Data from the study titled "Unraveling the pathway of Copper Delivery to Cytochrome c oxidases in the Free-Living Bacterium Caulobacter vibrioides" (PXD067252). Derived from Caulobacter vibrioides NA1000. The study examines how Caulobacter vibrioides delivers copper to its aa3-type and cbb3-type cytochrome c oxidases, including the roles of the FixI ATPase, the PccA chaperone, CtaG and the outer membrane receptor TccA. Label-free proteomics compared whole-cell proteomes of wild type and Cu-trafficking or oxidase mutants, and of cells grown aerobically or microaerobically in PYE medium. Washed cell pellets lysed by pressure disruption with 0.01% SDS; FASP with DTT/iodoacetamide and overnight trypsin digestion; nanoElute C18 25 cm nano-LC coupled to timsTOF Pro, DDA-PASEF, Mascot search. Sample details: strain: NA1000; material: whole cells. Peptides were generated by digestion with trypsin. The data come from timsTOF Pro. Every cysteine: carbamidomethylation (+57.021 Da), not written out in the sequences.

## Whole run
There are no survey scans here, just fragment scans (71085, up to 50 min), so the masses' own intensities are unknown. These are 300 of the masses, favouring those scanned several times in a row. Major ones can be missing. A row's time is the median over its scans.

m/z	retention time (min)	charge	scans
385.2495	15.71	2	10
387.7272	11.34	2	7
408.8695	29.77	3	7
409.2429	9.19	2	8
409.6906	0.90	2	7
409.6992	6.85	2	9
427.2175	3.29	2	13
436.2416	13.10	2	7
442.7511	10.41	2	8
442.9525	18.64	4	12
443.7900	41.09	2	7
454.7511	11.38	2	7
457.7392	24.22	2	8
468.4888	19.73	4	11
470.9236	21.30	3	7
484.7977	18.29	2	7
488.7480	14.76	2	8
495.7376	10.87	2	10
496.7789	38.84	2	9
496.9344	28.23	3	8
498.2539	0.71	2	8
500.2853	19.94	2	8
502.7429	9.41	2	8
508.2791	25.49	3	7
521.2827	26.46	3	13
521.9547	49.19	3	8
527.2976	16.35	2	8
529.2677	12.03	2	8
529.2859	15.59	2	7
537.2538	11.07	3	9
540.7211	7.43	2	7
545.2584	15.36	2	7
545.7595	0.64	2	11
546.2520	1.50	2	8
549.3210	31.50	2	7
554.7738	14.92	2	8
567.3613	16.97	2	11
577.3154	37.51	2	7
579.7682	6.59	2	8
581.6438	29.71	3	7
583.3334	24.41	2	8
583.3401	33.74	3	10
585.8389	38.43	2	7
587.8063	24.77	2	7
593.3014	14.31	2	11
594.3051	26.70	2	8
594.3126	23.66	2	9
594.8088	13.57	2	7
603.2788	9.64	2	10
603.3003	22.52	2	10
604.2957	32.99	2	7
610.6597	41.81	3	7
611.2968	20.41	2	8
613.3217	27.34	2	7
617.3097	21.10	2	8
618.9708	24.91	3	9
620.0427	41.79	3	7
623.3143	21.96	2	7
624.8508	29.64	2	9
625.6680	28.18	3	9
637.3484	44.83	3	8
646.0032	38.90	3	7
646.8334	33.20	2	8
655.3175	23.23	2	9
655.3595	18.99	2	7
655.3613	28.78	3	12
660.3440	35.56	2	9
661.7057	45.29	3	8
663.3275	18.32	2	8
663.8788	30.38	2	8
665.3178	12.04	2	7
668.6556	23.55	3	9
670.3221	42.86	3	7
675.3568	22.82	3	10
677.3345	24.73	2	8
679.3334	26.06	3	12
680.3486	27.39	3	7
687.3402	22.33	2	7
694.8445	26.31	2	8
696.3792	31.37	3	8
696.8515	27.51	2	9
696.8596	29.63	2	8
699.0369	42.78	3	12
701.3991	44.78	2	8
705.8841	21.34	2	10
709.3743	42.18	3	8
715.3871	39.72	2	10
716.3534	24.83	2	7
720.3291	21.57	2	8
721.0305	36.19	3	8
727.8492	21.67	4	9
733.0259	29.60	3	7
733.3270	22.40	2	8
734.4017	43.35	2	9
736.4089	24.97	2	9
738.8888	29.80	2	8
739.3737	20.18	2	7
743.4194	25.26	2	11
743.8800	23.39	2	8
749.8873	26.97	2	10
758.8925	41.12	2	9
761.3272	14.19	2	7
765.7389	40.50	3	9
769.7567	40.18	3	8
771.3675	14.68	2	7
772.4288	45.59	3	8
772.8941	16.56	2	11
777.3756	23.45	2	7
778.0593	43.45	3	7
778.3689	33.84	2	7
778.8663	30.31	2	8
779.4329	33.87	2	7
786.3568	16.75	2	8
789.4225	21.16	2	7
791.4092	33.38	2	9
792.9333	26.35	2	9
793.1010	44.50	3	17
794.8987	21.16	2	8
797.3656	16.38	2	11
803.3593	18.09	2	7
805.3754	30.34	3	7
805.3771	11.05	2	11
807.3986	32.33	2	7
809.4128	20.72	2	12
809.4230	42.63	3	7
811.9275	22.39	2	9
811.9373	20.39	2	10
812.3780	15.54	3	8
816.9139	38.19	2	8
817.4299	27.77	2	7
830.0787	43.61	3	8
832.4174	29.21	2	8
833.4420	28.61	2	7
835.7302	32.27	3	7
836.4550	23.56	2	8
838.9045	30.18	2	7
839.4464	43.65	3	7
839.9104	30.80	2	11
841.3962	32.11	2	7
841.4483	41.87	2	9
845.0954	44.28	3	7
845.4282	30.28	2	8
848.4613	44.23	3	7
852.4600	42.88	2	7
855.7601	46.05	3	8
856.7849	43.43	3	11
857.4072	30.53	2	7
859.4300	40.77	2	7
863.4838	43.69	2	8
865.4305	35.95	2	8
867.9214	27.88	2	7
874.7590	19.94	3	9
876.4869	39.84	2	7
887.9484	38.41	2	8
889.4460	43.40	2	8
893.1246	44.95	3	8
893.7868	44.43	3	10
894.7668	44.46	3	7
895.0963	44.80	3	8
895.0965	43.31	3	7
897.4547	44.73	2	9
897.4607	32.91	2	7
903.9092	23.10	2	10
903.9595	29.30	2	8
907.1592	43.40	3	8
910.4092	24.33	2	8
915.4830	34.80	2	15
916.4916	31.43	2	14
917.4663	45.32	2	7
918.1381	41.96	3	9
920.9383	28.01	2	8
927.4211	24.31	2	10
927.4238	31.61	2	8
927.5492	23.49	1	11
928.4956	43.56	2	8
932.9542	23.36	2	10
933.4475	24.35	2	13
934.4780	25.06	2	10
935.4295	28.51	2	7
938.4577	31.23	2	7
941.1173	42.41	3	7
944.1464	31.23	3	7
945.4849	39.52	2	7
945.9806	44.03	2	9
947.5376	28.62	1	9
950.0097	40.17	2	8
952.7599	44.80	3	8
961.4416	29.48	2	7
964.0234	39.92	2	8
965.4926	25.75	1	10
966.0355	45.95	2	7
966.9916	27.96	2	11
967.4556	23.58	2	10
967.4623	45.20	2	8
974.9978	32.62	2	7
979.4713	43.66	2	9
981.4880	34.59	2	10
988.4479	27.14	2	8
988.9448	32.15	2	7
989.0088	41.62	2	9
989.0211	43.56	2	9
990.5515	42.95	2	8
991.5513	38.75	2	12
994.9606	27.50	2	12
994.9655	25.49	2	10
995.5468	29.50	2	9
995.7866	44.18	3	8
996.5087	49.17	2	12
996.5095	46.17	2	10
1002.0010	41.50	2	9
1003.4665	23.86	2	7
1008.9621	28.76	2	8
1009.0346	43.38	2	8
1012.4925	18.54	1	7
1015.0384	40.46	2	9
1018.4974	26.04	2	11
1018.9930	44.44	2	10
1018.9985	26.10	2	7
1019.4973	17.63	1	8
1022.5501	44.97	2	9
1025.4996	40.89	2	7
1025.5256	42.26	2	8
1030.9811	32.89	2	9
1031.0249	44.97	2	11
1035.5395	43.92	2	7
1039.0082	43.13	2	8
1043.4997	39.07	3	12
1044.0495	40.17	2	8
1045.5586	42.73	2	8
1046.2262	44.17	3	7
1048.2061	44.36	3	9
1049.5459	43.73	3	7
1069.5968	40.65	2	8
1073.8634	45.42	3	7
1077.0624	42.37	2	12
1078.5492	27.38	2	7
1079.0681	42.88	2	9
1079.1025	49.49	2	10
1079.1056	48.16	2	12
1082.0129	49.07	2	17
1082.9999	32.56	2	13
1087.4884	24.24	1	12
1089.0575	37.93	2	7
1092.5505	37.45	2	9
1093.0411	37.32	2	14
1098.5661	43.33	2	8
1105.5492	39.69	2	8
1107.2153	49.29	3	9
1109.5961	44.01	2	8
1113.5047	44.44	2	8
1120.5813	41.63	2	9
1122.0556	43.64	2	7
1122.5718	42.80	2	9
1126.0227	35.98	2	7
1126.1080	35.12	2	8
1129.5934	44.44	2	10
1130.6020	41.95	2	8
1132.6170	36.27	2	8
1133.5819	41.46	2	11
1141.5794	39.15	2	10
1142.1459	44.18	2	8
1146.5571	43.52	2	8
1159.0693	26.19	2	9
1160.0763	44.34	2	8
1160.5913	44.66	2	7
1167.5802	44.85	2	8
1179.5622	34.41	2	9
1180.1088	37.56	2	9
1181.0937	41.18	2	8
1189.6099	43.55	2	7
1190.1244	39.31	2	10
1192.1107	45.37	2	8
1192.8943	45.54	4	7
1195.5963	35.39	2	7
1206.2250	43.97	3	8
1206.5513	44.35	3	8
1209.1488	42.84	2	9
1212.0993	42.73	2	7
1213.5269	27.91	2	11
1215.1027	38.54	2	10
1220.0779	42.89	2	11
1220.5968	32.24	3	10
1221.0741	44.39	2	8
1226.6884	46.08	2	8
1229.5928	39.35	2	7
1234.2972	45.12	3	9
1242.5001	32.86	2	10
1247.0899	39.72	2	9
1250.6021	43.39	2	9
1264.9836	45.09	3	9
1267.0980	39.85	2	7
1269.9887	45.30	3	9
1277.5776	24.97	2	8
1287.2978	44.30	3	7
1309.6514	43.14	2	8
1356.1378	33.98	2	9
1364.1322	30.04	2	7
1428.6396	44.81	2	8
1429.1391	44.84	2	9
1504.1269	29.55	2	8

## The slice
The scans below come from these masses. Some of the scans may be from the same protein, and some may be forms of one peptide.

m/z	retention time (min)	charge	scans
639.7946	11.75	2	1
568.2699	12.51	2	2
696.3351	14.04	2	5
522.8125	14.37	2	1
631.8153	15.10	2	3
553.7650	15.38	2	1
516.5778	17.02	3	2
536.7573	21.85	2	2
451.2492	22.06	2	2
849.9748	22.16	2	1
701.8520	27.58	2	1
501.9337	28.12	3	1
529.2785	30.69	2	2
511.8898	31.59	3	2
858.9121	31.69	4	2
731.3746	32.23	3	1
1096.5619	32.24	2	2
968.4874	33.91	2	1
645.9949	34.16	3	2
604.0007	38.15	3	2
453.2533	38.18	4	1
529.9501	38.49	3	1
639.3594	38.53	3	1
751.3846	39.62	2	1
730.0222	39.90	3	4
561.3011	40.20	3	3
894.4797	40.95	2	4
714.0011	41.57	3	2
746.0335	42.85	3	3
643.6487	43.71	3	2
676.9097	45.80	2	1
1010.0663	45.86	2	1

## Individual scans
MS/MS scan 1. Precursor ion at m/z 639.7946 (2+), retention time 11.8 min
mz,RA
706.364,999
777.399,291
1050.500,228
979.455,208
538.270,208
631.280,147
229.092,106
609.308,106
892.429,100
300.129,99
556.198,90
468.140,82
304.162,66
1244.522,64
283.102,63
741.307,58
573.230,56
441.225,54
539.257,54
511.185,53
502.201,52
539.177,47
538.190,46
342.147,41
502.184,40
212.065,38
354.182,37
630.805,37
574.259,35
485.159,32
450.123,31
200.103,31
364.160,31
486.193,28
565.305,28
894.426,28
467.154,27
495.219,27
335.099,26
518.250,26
Top candidate: NNASDAPAPHER (99%)
Source protein: UvrABC system protein A (uvrA, A0A0H3CB72)
Annotated peaks: b2-NH3 (212.065); b2 (229.092); b3-NH3 (283.102); b3 (300.129); y2 (304.162); internal PHE (364.160); y3 (441.225); b5-NH3 (485.159); b5 (502.184); y4 (538.270); b6-NH3 (556.198); b6 (573.230); y11-NH3^2 (574.259); y5 (609.308); parent-NH3^2 (631.280); y6 (706.364); b8 (741.307); y7 (777.399); y8 (892.429); y9 (979.455); y10 (1050.500)

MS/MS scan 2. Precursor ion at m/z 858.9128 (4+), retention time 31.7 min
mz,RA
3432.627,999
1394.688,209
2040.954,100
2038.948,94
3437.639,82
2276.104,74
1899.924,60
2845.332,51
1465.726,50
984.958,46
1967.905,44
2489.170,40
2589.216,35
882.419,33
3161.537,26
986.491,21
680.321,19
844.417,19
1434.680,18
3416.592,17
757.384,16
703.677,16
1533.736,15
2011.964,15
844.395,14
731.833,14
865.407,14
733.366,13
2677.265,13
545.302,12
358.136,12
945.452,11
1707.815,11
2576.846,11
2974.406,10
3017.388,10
Top candidate: AMASVKPMEPDPAHAPEAHAPPQEVSPDEALGR (90%)
Source protein: carbonic anhydrase (CCNA_03687, A0A0H3CE14)
Annotated peaks: y5 (545.302); b20^3 (680.321); y14^2 (733.366); y7 (757.384); y8 (844.417); b9 (945.452); y13 (1394.688); y14 (1465.726); b15 (1533.736); y18 (1899.924); b19 (1967.905); b20 (2038.948); y22 (2276.104); b25 (2589.216); y27 (2845.332); b29 (3017.388); parent (3432.627)

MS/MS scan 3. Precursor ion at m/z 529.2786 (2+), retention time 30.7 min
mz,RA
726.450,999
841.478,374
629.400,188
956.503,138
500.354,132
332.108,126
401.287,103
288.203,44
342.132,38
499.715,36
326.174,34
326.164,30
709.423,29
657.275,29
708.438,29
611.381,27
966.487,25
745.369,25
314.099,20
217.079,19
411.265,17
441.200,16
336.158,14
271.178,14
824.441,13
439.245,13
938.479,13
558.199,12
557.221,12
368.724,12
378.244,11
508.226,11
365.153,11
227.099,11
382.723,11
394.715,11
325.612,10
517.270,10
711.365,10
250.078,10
Top candidate: TDDPEVLIR (99%)
Source protein: 3-hydroxyisobutyryl-CoA hydrolase (CCNA_01414, A0A0H3C7V7)
Annotated peaks: b2 (217.079); y2-NH3 (271.178); y2 (288.203); b3-H2O (314.099); internal PEV (326.174); b3 (332.108); internal DPE (342.132); y3 (401.287); internal DPEV (441.200); y4 (500.354); b5 (558.199); y5-H2O (611.381); y5 (629.400); b6 (657.275); y6-H2O (708.438); y6-NH3 (709.423); y6 (726.450); y7 (841.478); y8 (956.503)

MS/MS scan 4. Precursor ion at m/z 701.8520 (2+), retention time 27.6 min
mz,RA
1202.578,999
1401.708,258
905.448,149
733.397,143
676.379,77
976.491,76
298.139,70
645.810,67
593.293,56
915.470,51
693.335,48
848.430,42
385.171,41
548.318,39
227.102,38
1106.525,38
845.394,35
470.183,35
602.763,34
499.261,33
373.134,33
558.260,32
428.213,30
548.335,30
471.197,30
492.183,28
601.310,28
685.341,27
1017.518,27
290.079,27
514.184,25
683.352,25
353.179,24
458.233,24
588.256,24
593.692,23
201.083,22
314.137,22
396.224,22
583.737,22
Top candidate: LSPEAGDGGAPLYR (99%)
Source protein: 2-dehydro-3-deoxygluconokinase (CCNA_01110, A0A0H3C5K3)
Annotated peaks: internal PE (227.102); internal PEA (298.139); internal SPE (314.137); internal EAGD (373.134); internal SPEA (385.171); y4 (548.318); y6 (676.379); parent-NH3^2 (693.335); y7 (733.397); y8 (848.430); y9 (905.448); y10 (976.491); y12 (1202.578)

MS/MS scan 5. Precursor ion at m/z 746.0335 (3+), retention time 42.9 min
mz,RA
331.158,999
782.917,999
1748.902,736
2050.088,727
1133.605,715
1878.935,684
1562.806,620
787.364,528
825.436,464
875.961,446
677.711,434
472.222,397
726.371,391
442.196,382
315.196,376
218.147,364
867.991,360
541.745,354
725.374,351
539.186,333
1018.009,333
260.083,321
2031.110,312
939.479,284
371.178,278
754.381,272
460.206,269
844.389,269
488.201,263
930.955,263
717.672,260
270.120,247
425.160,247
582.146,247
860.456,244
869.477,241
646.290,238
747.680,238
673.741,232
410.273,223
Top candidate: DSGVEWLGQMPAHWEVVPAK (90%)
Source protein: Type I restriction-modification system specificity subunit (CCNA_00657, A0A0H3C7H7)
Annotated peaks: y2 (218.147); b3 (260.083); a5 (460.206); internal GVEW (472.222); b5 (488.201); y13^2 (725.374); b7 (787.364); b8 (844.389); y16-NH3^2 (930.955); y16^2 (939.479); y10 (1133.605); y14 (1562.806); y15 (1748.902)

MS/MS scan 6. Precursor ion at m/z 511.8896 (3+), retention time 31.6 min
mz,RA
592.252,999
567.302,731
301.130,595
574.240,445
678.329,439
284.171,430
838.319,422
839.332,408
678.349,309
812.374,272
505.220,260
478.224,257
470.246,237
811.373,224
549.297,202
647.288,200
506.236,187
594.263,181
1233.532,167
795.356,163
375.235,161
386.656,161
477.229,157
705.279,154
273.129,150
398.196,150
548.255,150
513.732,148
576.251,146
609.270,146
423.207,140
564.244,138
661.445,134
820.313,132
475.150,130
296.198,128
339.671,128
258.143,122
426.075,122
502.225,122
Top candidate: HYGFSMDEPWHK (99%)
Source protein: UvrABC system protein A (uvrA, A0A0H3CB72)
Annotated peaks: y2 (284.171); b2 (301.130); y5-H2O^2 (339.671); y3 (470.246); b4 (505.220); y4-H2O (549.297); y4 (567.302); b5-H2O (574.240); b5 (592.252); y5-H2O (678.329); b6-H2O (705.279); y6 (811.373); b7-H2O (820.313); b7 (838.319); y10 (1233.532)

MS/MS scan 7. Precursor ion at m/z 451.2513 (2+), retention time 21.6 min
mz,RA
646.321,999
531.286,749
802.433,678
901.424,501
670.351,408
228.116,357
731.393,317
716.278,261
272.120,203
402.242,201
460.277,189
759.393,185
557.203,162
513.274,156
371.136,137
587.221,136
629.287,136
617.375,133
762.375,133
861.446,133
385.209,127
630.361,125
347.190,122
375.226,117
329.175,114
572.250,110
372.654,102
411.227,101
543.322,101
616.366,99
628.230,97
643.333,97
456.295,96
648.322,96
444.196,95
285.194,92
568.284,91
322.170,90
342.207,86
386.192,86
Top candidate: VADGVLAEK (99%)
Source protein: carbonic anhydrase (CCNA_03687, A0A0H3CE14)
Annotated peaks: y3 (347.190); y4 (460.277); y6 (616.366); y7 (731.393); y8 (802.433)

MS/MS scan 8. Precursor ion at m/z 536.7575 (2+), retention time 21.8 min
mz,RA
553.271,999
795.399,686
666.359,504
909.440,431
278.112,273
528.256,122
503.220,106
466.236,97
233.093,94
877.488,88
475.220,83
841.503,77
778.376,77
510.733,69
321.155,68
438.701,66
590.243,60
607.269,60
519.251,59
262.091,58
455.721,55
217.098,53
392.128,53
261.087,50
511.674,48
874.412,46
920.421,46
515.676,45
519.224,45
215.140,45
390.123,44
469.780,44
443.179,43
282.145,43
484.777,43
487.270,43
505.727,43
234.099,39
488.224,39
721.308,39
Top candidate: YNELSQYR (99%)
Source protein: Type I restriction-modification system specificity subunit (CCNA_00657, A0A0H3C7H7)
Annotated peaks: b2-NH3 (261.087); b2 (278.112); y2-NH3 (321.155); b3-NH3 (390.123); y3 (466.236); b4-NH3 (503.220); y4 (553.271); b5-NH3 (590.243); b5 (607.269); y5 (666.359); y6-NH3 (778.376); y6 (795.399); y7 (909.440)

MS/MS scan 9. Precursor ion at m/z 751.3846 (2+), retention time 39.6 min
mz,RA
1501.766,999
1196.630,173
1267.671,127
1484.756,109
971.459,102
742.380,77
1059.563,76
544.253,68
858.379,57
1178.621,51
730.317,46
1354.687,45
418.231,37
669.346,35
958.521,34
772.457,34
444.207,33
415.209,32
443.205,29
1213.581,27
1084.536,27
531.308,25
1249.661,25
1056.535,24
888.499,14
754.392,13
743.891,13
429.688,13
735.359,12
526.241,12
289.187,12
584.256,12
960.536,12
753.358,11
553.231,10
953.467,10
Top candidate: FSAHTADQLIEAAK (99%)
Source protein: 2-dehydro-3-deoxygluconokinase (CCNA_01110, A0A0H3C5K3)
Annotated peaks: y3 (289.187); a4 (415.209); y4 (418.231); b8^2 (429.688); b4 (443.205); b5-H2O (526.241); y5 (531.308); b5 (544.253); y13-NH3^2 (669.346); b7 (730.317); parent-H2O^2 (742.380); y7 (772.457); b8 (858.379); y9 (958.521); b9 (971.459); y10 (1059.563); b10 (1084.536); y11-H2O (1178.621); y11 (1196.630); b11 (1213.581); y12-H2O (1249.661); y12 (1267.671); y13 (1354.687); parent (1501.766)

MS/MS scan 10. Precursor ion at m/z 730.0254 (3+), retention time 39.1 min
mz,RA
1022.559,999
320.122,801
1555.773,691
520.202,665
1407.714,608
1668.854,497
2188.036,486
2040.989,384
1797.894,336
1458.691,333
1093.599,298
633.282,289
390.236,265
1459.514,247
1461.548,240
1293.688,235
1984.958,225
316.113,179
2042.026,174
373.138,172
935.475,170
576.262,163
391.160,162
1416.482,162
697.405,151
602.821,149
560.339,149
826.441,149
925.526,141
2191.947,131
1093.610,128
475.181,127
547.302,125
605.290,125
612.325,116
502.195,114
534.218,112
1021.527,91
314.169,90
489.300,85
Top candidate: FGDAELFDAEAPVEHAVSVGK (99%)
Source protein: DUF2849 domain-containing protein (CCNA_01176, A0A0H3C8U1)
Annotated peaks: internal AEL (314.169); internal DAE (316.113); b3 (320.122); internal GDAE (373.138); y4 (390.236); b4 (391.160); y5 (489.300); b5-H2O (502.195); b5 (520.202); y11^2 (547.302); y6 (560.339); y12-H2O^2 (602.821); a6 (605.290); b6 (633.282); y7 (697.405); y8 (826.441); y10 (1022.559); y11 (1093.599); y13 (1293.688); y15 (1555.773); y16 (1668.854); y17 (1797.894); y20 (2040.989)

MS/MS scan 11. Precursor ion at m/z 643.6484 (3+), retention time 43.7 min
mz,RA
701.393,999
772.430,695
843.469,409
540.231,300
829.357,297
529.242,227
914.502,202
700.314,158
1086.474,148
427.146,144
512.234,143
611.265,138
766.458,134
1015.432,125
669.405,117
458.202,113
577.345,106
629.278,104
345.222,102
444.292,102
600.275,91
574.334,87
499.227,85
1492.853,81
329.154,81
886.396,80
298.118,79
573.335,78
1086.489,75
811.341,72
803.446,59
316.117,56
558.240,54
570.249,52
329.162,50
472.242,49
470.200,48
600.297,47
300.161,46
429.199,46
Top candidate: EAEDLAAEWAAAGAEVVAR (99%)
Source protein: 2-dehydro-3-deoxygluconokinase (CCNA_01110, A0A0H3C5K3)
Annotated peaks: internal WAA (329.162); y3 (345.222); b4-H2O (427.146); internal AEDL (429.199); y4 (444.292); internal AAEW (458.202); b5-H2O (540.231); b5 (558.240); y5 (573.335); b6-H2O (611.265); b6 (629.278); b7 (700.314); y7 (701.393); y8 (772.430); b8-H2O (811.341); b8 (829.357); y9 (843.469); y10 (914.502); b9 (1015.432); b10 (1086.474)

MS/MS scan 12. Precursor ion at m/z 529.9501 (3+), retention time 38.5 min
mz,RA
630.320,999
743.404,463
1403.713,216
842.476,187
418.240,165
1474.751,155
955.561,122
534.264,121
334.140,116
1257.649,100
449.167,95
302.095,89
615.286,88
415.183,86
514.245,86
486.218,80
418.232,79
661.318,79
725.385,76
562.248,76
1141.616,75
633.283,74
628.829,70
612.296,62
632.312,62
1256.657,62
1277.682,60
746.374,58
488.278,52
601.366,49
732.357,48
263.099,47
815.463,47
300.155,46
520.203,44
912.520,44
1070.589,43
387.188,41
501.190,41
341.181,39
Top candidate: LAFDADLVIPDKDR (99%)
Source protein: UvrABC system protein A (uvrA, A0A0H3CB72)
Annotated peaks: internal ADL (300.155); internal AFD (334.140); internal PDK (341.181); internal DADL (415.183); y3 (418.240); internal FDAD (449.167); b6-H2O (615.286); y11^2 (628.829); y5 (630.320); b6 (633.283); y6-H2O (725.385); y6 (743.404); b7 (746.374); y7 (842.476); y8 (955.561); y9 (1070.589); y10 (1141.616); y11 (1256.657); y12 (1403.713); y13 (1474.751)

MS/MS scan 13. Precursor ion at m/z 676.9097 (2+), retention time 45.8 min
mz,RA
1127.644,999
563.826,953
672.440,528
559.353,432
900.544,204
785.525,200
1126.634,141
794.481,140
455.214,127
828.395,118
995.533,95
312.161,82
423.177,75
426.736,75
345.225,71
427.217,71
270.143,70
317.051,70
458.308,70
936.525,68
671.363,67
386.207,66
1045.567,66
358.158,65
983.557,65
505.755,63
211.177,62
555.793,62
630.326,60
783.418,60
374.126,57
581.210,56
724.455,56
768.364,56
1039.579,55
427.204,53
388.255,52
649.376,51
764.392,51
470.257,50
Top candidate: LLPEDILTLVAR (99%)
Source protein: DoxX family protein (CCNA_03366, A0A0H3CC51)
Annotated peaks: y3 (345.225); internal EDI (358.158); internal LPED (455.214); y4 (458.308); y5 (559.353); y10^2 (563.826); y6 (672.440); y7 (785.525); y8 (900.544); y10 (1126.634)

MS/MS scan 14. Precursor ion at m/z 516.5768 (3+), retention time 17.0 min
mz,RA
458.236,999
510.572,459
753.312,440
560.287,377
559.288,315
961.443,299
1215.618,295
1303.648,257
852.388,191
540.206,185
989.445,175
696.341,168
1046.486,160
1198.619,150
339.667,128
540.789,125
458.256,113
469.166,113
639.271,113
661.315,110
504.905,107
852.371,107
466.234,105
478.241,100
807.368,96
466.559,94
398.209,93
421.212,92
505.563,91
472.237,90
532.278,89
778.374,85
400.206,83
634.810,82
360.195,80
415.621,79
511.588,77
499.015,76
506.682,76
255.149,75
Top candidate: DESHAVNVHTPEGR (99%)
Source protein: 2-dehydro-3-deoxygluconokinase (CCNA_01110, A0A0H3C5K3)
Annotated peaks: y6-H2O^2 (339.667); y7^2 (398.209); y4 (458.236); b4 (469.166); parent-H2O^3 (510.572); b5 (540.206); y5 (559.288); b6 (639.271); y6 (696.341); b7 (753.312); y7-NH3 (778.374); b8 (852.388); a9 (961.443); b9 (989.445); y11-H2O (1198.619); y12 (1303.648)

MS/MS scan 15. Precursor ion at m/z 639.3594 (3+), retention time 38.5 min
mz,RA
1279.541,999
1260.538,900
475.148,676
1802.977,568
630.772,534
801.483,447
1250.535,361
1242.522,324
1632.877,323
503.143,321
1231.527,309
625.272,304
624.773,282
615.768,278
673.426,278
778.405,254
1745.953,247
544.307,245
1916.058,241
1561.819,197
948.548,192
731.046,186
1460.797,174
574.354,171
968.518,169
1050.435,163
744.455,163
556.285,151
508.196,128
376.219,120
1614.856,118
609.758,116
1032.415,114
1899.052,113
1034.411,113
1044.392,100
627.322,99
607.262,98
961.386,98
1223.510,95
Top candidate: LGIATHFVEFGAVEGLKK (99%)
Source protein: 3-hydroxyisobutyryl-CoA hydrolase (CCNA_01414, A0A0H3C7V7)
Annotated peaks: y5 (574.354); y6 (673.426); y7 (744.455); y8 (801.483); y9 (948.548); b9 (968.518); y13 (1460.797); y14 (1561.819); y15-H2O (1614.856); y15 (1632.877); y16 (1745.953); y17 (1802.977); parent (1916.058)

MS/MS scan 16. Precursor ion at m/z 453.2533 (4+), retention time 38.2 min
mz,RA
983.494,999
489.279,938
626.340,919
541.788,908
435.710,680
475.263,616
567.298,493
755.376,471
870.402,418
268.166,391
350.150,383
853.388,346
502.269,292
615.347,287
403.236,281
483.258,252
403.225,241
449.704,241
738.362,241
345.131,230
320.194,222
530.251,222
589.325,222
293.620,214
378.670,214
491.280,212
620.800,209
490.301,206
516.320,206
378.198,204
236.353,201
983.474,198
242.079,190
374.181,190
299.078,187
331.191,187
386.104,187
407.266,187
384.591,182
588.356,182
Top candidate: LPGLYAIVLDEHGERK (99%)
Source protein: 2-dehydro-3-deoxygluconokinase (CCNA_01110, A0A0H3C5K3)
Annotated peaks: b3 (268.166); y6^2 (378.198); y7^2 (435.710); y4 (489.279); internal PGLYA (502.269); y9^2 (541.788); y10-H2O^2 (589.325); b6 (615.347); y5 (626.340); y6-NH3 (738.362); y6 (755.376); y7-NH3 (853.388); y7 (870.402); y8 (983.494)

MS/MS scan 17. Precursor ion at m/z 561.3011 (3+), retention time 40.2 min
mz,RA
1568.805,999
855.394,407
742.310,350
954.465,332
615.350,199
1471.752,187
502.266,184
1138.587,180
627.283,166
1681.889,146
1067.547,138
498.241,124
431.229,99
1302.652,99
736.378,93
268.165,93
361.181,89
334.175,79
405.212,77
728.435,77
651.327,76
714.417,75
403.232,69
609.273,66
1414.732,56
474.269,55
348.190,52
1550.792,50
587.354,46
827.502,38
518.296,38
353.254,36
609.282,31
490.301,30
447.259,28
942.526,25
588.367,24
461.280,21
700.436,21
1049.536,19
Compared with scan 16, this peptide measures about 128.10 Da lighter. Recurring here: scan 16's b3 and b6. Shifted by that mass: scan 16's y4 to 361.181 (y3 here), y5 to 498.241 (y4 here), y6 to 627.283 (y5 here), y7 to 742.310 (y6 here), y8 to 855.394 (y7 here).
Top candidate: LPGLYAIVLDEHGER (99%)
Source protein: 2-dehydro-3-deoxygluconokinase (CCNA_01110, A0A0H3C5K3)
Annotated peaks: b3 (268.165); internal GLY (334.175); internal LYA (348.190); y3 (361.181); internal GLYA (405.212); internal PGLY (431.229); internal YAIV (447.259); y4 (498.241); internal PGLYA (502.266); a6 (587.354); y5-H2O (609.273); b6 (615.350); y5 (627.283); y11^2 (651.327); a7 (700.436); b7 (728.435); y13^2 (736.378); y6 (742.310); b8 (827.502); y7 (855.394); y8 (954.465); y9-H2O (1049.536); y9 (1067.547); y10 (1138.587); y12 (1414.732); y13 (1471.752); y14-H2O (1550.792); y14 (1568.805); parent (1681.889)

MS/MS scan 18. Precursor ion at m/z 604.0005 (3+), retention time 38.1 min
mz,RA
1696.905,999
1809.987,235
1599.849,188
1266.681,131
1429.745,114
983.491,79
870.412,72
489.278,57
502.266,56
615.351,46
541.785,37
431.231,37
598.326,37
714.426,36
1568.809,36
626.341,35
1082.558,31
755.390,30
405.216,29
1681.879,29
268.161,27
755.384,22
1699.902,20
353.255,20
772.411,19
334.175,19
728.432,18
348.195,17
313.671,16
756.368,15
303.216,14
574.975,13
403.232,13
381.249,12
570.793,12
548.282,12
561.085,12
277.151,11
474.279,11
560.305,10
Same neutral mass as scan 16, at another charge and at about the same time. Shared peaks include that scan's b3, b6, y4, y5, y6, y7, y8 and y9^2.
Top candidate: LPGLYAIVLDEHGERK (99%)
Source protein: 2-dehydro-3-deoxygluconokinase (CCNA_01110, A0A0H3C5K3)
Annotated peaks: b3 (268.161); y2 (303.216); y5^2 (313.671); internal GLY (334.175); a4 (353.255); b4 (381.249); internal GLYA (405.216); internal PGLY (431.231); y4 (489.278); internal PGLYA (502.266); y9^2 (541.785); y10^2 (598.326); b6 (615.351); y5 (626.341); b7 (728.432); y6 (755.384); y7 (870.412); y8 (983.491); y9 (1082.558); y11 (1266.681); y12 (1429.745); y14 (1599.849); y15 (1696.905); parent (1809.987)

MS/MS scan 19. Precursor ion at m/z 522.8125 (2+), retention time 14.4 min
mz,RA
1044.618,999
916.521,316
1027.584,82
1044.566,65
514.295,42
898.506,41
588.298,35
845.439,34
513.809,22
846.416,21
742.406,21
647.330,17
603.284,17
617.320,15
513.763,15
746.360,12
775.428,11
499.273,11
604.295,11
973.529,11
Top candidate: RIEETLRK (90%)
Source protein: 3-hydroxyisobutyryl-CoA hydrolase (CCNA_01414, A0A0H3C7V7)
Annotated peaks: parent-H2O^2 (513.809); parent-NH3^2 (514.295); b6 (742.406); y6 (775.428); b7 (898.506); parent (1044.618)

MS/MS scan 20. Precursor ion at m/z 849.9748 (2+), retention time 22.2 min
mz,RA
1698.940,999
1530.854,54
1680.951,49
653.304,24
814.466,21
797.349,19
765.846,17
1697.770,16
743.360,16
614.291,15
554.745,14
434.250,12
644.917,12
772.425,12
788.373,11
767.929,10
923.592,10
Top candidate: APPPAPAGGAAIATRPQR (60%) or none of these (40%)
Source protein: Pilus assembly ATPase CpaF (cpaF, A0A0H3CDS2), if the peptide is right
Annotated peaks: y17^2 (814.466); y16 (1530.854); parent (1698.940)

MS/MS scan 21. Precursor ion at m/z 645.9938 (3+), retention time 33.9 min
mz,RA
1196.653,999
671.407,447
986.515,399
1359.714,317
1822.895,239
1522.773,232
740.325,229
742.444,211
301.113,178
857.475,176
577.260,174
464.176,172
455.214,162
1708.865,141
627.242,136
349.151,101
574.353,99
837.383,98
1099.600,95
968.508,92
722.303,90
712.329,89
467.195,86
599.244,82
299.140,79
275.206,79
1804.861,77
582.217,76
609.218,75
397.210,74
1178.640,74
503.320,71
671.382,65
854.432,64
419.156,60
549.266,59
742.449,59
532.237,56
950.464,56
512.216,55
Top candidate: IDGQYYPIEDAPALDKK (99%)
Source protein: UvrABC system protein A (uvrA, A0A0H3CB72)
Annotated peaks: y2 (275.206); internal DGQ (301.113); internal GQY (349.151); internal PALD (397.210); internal PIED (455.214); internal DGQY (464.176); y4 (503.320); internal GQYY (512.216); a5 (549.266); y5 (574.353); b5 (577.260); y6 (671.407); a6 (712.329); b6-H2O (722.303); b6 (740.325); y7 (742.444); b7 (837.383); y15^2 (854.432); y8 (857.475); b8 (950.464); y9-H2O (968.508); y9 (986.515); y10 (1099.600); y11-H2O (1178.640); y11 (1196.653); y12 (1359.714); y13 (1522.773); y16-H2O (1804.861); y16 (1822.895)

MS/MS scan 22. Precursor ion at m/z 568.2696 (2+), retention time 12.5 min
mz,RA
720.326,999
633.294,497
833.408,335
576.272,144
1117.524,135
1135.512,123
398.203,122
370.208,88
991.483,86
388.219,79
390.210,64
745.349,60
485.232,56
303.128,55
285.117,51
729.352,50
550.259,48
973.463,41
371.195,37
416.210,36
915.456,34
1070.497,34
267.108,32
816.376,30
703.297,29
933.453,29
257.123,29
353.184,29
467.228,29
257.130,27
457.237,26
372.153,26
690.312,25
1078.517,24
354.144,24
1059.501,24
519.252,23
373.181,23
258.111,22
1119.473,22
Top candidate: GSGTLSGGESQR (99%)
Source protein: UvrABC system protein A (uvrA, A0A0H3CB72)
Annotated peaks: b4-H2O (285.117); b4 (303.128); y3-NH3 (373.181); a5 (388.219); y3 (390.210); b5-H2O (398.203); b5 (416.210); b6-H2O (485.232); y4 (519.252); y5 (576.272); y6 (633.294); y7-NH3 (703.297); y7 (720.326); y8-NH3 (816.376); y8 (833.408); y10-H2O (973.463); y10 (991.483); y11 (1078.517)

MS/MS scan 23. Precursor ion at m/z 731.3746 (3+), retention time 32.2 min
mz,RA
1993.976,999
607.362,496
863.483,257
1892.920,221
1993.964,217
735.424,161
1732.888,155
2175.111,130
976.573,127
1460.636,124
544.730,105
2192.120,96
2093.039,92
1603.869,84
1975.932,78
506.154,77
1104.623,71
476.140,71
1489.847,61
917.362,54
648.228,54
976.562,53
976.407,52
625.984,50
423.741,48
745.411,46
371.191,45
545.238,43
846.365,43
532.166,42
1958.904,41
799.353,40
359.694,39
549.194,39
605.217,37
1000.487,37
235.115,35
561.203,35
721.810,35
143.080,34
Top candidate: VVTCEDAAELQLQQPHVVR (99%)
Source protein: Pilus assembly ATPase CpaF (cpaF, A0A0H3CDS2)
Annotated peaks: internal AA (143.080); internal ELQ (371.191); internal CEDA (476.140); internal TCED (506.154); y5 (607.362); y6 (735.424); b8 (846.365); y7 (863.483); y8 (976.573); b18-H2O^2 (1000.487); y9 (1104.623); y14 (1603.869); y15 (1732.888); y16 (1892.920); y17 (1993.976); y18 (2093.039); parent (2192.120)

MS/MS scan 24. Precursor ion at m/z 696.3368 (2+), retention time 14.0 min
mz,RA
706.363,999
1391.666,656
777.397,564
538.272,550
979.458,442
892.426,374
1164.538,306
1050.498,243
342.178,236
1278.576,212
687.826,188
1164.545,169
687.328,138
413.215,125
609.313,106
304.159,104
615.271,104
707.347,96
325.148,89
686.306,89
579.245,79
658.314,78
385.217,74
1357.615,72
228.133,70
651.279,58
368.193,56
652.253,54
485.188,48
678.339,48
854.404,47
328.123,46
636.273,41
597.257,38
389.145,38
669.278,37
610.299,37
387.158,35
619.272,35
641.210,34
Against scan 1, this peptide measures about 113.08 Da heavier. The peaks in common include that scan's y2, y4, y5, y6, y7, y8, y9 and y10. Shifted by that mass: that scan's b2 to 342.178 (b3 here), b3 to 413.215 (b4 here), b5 to 615.271 (b6 here), b6 to 686.306 (b7 here), b8 to 854.404 (b9 here).
Top candidate: LNNASDAPAPHER (99%)
Source protein: UvrABC system protein A (uvrA, A0A0H3CB72)
Annotated peaks: b2 (228.133); y2 (304.159); b3-NH3 (325.148); b3 (342.178); a4 (385.217); internal NNAS (387.158); b4 (413.215); y4 (538.272); b6-H2O (597.257); y5 (609.313); b6 (615.271); a7 (658.314); b7-NH3 (669.278); b7 (686.306); parent-H2O^2 (687.328); parent-NH3^2 (687.826); y6 (706.363); y7 (777.397); b9 (854.404); y8 (892.426); y9 (979.458); y10 (1050.498); y11 (1164.538); y12 (1278.576); parent (1391.666)

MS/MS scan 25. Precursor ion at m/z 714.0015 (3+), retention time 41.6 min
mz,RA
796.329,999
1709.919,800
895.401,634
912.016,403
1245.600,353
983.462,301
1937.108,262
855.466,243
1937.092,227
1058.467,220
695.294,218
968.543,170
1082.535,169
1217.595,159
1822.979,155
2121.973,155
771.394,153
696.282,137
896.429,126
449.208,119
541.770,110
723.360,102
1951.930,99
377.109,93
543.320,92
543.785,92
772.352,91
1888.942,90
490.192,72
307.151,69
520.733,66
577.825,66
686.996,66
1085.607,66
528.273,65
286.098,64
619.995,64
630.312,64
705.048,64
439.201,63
Top candidate: IEMHFLPDVYVTCDICK (90%)
Source protein: UvrABC system protein A (uvrA, A0A0H3CB72)
Annotated peaks: y7-H2O^2 (439.201); y8-H2O^2 (520.733); b9^2 (541.770); y5 (695.294); b12^2 (723.360); b6 (771.394); y6 (796.329); y7 (895.401); b8 (983.462); y8 (1058.467); b9 (1082.535); a10 (1217.595); b10 (1245.600)

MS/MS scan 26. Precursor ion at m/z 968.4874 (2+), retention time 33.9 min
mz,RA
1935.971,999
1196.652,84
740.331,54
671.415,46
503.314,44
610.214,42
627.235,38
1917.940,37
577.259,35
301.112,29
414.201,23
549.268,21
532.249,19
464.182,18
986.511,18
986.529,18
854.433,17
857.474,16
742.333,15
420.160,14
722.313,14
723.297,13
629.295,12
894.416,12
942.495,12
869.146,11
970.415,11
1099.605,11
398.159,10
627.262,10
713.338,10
Same neutral mass as scan 21, at another charge and at about the same time. The peaks in common include that scan's b6, y4, y6, y8, y9, y10, y11 and y15^2.
Top candidate: IDGQYYPIEDAPALDKK (99%)
Source protein: UvrABC system protein A (uvrA, A0A0H3CB72)
Annotated peaks: b4 (414.201); internal DGQY (464.182); y4 (503.314); a5 (549.268); b5 (577.259); y6 (671.415); b6-H2O (722.313); b6-NH3 (723.297); b6 (740.331); y15^2 (854.433); y8 (857.474); y9 (986.511); y10 (1099.605); y11 (1196.652); parent (1935.971)

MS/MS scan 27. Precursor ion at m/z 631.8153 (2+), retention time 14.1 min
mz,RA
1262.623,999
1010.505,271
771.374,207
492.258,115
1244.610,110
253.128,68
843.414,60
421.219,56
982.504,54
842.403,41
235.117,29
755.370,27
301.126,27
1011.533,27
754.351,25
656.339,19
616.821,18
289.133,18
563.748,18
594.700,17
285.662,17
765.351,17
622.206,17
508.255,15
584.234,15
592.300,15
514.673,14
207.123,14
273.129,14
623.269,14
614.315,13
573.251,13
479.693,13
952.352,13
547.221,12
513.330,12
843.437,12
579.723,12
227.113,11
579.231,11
Top candidate: RLNNASDAPAPH (90%)
Source protein: UvrABC system protein A (uvrA, A0A0H3CB72)
Annotated peaks: y2-H2O (235.117); y2 (253.128); y4 (421.219); y5 (492.258); b6 (656.339); b7-NH3 (754.351); y8 (765.351); b7 (771.374); b8 (842.403); a10 (982.504); b10 (1010.505); parent (1262.623)

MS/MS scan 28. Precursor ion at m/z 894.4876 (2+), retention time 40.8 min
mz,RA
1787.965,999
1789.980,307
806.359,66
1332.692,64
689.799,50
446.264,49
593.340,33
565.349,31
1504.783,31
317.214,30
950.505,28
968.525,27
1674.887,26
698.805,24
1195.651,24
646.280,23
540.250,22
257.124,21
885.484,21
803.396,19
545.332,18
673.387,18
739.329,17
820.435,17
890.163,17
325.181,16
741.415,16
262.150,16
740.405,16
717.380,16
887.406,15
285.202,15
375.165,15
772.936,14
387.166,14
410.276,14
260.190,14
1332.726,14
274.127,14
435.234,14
Relative to scan 15, the neutral mass is about 128.10 Da lighter. The peaks in common include that scan's b9. Shifted by that mass: scan 15's y5 to 446.264 (y4 here), y6 to 545.332 (y5 here), y8 to 673.387 (y7 here), y13 to 1332.692 (y12 here), y15 to 1504.783 (y14 here).
Top candidate: LGIATHFVEFGAVEGLK (99%)
Source protein: 3-hydroxyisobutyryl-CoA hydrolase (CCNA_01414, A0A0H3C7V7)
Annotated peaks: y3 (317.214); y4 (446.264); y5 (545.332); a6 (565.349); b6 (593.340); y7 (673.387); y13^2 (717.380); b7 (740.405); parent-H2O^2 (885.484); b9-H2O (950.505); b9 (968.525); y11 (1195.651); y12 (1332.692); y14 (1504.783); y16 (1674.887); parent (1787.965)

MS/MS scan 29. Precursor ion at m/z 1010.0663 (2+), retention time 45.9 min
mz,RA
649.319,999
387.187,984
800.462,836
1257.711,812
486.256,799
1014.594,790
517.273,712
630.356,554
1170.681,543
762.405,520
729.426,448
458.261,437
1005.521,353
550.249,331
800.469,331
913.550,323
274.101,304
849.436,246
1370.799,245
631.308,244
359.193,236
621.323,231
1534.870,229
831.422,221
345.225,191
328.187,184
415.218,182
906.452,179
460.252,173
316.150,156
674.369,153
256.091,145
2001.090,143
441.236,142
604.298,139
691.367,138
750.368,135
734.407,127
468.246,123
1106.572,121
Top candidate: ASDLVYLSGVTLAVIGDIGR (90%)
Source protein: 2-dehydro-3-deoxygluconokinase (CCNA_01110, A0A0H3C5K3)
Annotated peaks: b3-H2O (256.091); b3 (274.101); internal SDL (316.150); internal DLV (328.187); y3 (345.225); a4 (359.193); b4 (387.187); internal SDLV (415.218); a5 (458.261); y4 (460.252); b5-H2O (468.246); b5 (486.256); y5 (517.273); a6 (621.323); y6 (630.356); b6-H2O (631.308); b6 (649.319); y7 (729.426); a7 (734.407); b7 (762.405); y8 (800.462); b8-H2O (831.422); b8 (849.436); b9 (906.452); y9 (913.550); b10 (1005.521); y10 (1014.594); b11 (1106.572); y12 (1170.681); y13 (1257.711); y14 (1370.799)

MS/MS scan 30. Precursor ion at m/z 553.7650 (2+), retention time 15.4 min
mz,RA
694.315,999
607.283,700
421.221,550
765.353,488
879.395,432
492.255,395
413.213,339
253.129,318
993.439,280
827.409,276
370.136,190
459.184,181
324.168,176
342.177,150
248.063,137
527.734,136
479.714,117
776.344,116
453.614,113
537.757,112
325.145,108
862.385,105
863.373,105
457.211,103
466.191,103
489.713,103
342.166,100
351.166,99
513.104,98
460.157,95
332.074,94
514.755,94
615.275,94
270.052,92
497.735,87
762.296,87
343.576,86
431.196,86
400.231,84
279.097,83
Against scan 27, the neutral mass is about 156.10 Da lighter. Shared peaks include that scan's y2, y4, y5 and y8. Shifted by that mass: that scan's b7 to 615.275 (b6 here).
Top candidate: LNNASDAPAPH (99%)
Source protein: UvrABC system protein A (uvrA, A0A0H3CB72)
Annotated peaks: y2 (253.129); y3 (324.168); b3 (342.177); b4 (413.213); y4 (421.221); y9-H2O^2 (431.196); y5 (492.255); y6 (607.283); b6 (615.275); y7 (694.315); y8 (765.353); y9 (879.395); y10 (993.439)

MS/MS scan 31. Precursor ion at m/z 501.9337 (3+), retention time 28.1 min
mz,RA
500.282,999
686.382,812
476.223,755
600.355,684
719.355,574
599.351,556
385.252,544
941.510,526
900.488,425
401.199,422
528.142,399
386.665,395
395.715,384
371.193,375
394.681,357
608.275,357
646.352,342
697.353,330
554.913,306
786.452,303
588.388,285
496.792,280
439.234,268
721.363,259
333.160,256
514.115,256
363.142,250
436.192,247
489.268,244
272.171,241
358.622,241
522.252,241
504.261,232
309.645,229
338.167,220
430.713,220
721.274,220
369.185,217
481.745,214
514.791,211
Top candidate: [-18.0106]-EHNLKDVSVDIPR (60%) or none of these (40%)
Source protein: UvrABC system protein A (uvrA, A0A0H3CB72), if the peptide is right
Annotated peaks: y2 (272.171); b3 (363.142); y3 (385.252); b7-NH3^2 (401.199); b4 (476.223); y4 (500.282); y9^2 (514.791); y5 (599.351); y6 (686.382); b6 (719.355); y8 (900.488)

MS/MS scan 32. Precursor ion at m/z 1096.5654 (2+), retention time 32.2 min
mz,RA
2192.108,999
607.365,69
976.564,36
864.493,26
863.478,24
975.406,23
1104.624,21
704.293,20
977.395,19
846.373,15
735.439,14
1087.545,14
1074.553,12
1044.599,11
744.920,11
The same neutral mass as scan 23, at another charge and at about the same time. The peaks in common include that scan's b8, y5, y6, y7, y8 and y9.
Top candidate: VVTCEDAAELQLQQPHVVR (90%)
Source protein: Pilus assembly ATPase CpaF (cpaF, A0A0H3CDS2)
Annotated peaks: y5 (607.365); b6 (704.293); y6 (735.439); y13^2 (744.920); b8 (846.373); y7 (863.478); b9 (975.406); y8 (976.564); parent-H2O^2 (1087.545); y9 (1104.624); parent (2192.108)

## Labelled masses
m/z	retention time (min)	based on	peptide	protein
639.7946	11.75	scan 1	NNASDAPAPHER	uvrA
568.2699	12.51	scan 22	GSGTLSGGESQR	uvrA
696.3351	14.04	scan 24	LNNASDAPAPHER	uvrA
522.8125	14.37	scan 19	RIEETLRK	3-hydroxyisobutyryl-CoA hydrolase (A0A0H3C7V7)
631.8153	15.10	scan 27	RLNNASDAPAPH	uvrA
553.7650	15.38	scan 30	LNNASDAPAPH	uvrA
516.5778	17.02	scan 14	DESHAVNVHTPEGR	2-dehydro-3-deoxygluconokinase (A0A0H3C5K3)
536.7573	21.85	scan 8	YNELSQYR	Type I restriction-modification system specificity subunit (A0A0H3C7H7)
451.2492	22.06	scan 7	VADGVLAEK	carbonic anhydrase (A0A0H3CE14)
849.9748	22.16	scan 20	APPPAPAGGAAIATRPQR (uncertain)	cpaF, if the peptide is right
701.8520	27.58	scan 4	LSPEAGDGGAPLYR	2-dehydro-3-deoxygluconokinase (A0A0H3C5K3)
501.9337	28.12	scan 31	[-18.0106]-EHNLKDVSVDIPR (uncertain)	uvrA, if the peptide is right
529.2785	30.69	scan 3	TDDPEVLIR	3-hydroxyisobutyryl-CoA hydrolase (A0A0H3C7V7)
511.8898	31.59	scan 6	HYGFSMDEPWHK	uvrA
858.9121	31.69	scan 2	AMASVKPMEPDPAHAPEAHAPPQEVSPDEALGR	carbonic anhydrase (A0A0H3CE14)
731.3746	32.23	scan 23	VVTCEDAAELQLQQPHVVR	cpaF
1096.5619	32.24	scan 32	VVTCEDAAELQLQQPHVVR	cpaF
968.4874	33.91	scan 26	IDGQYYPIEDAPALDKK	uvrA
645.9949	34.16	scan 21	IDGQYYPIEDAPALDKK	uvrA
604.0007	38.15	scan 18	LPGLYAIVLDEHGERK	2-dehydro-3-deoxygluconokinase (A0A0H3C5K3)
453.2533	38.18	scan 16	LPGLYAIVLDEHGERK	2-dehydro-3-deoxygluconokinase (A0A0H3C5K3)
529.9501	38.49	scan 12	LAFDADLVIPDKDR	uvrA
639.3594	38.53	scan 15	LGIATHFVEFGAVEGLKK	3-hydroxyisobutyryl-CoA hydrolase (A0A0H3C7V7)
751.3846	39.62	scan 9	FSAHTADQLIEAAK	2-dehydro-3-deoxygluconokinase (A0A0H3C5K3)
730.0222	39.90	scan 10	FGDAELFDAEAPVEHAVSVGK	DUF2849 domain-containing protein (A0A0H3C8U1)
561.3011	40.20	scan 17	LPGLYAIVLDEHGER	2-dehydro-3-deoxygluconokinase (A0A0H3C5K3)
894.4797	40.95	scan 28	LGIATHFVEFGAVEGLK	3-hydroxyisobutyryl-CoA hydrolase (A0A0H3C7V7)
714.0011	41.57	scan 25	IEMHFLPDVYVTCDICK	uvrA
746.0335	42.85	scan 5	DSGVEWLGQMPAHWEVVPAK	Type I restriction-modification system specificity subunit (A0A0H3C7H7)
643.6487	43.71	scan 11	EAEDLAAEWAAAGAEVVAR	2-dehydro-3-deoxygluconokinase (A0A0H3C5K3)
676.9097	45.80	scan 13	LLPEDILTLVAR	DoxX family protein (A0A0H3CC51)
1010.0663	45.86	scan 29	ASDLVYLSGVTLAVIGDIGR	2-dehydro-3-deoxygluconokinase (A0A0H3C5K3)

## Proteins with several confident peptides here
- Scans 1, 6, 12, 21, 22, 24, 25, 26, 27 and 30: 9 peptides of UvrABC system protein A (uvrA, A0A0H3CB72). These scans cover residues 183-199, 295-308, 336-347, 493-504, 671-684 and 760-776 of its 968 residues. Scan 31 may belong here too.
- Scans 2 and 7: 2 peptides of carbonic anhydrase (CCNA_03687, A0A0H3CE14). These scans cover residues 56-88 and 243-251 of its 275 residues.
- Scans 3, 15, 19 and 28: 4 peptides of 3-hydroxyisobutyryl-CoA hydrolase (CCNA_01414, A0A0H3C7V7). These scans cover residues 2-10, 179-196 and 204-211 of its 350 residues.
- Scans 4, 9, 11, 14, 16, 17, 18 and 29: 7 peptides of 2-dehydro-3-deoxygluconokinase (CCNA_01110, A0A0H3C5K3). These scans cover residues 14-27, 85-100, 114-147 and 209-241 of its 308 residues.
- Scans 5 and 8: 2 peptides of Type I restriction-modification system specificity subunit (CCNA_00657, A0A0H3C7H7). These scans cover residues 228-247 and 297-304 of its 450 residues.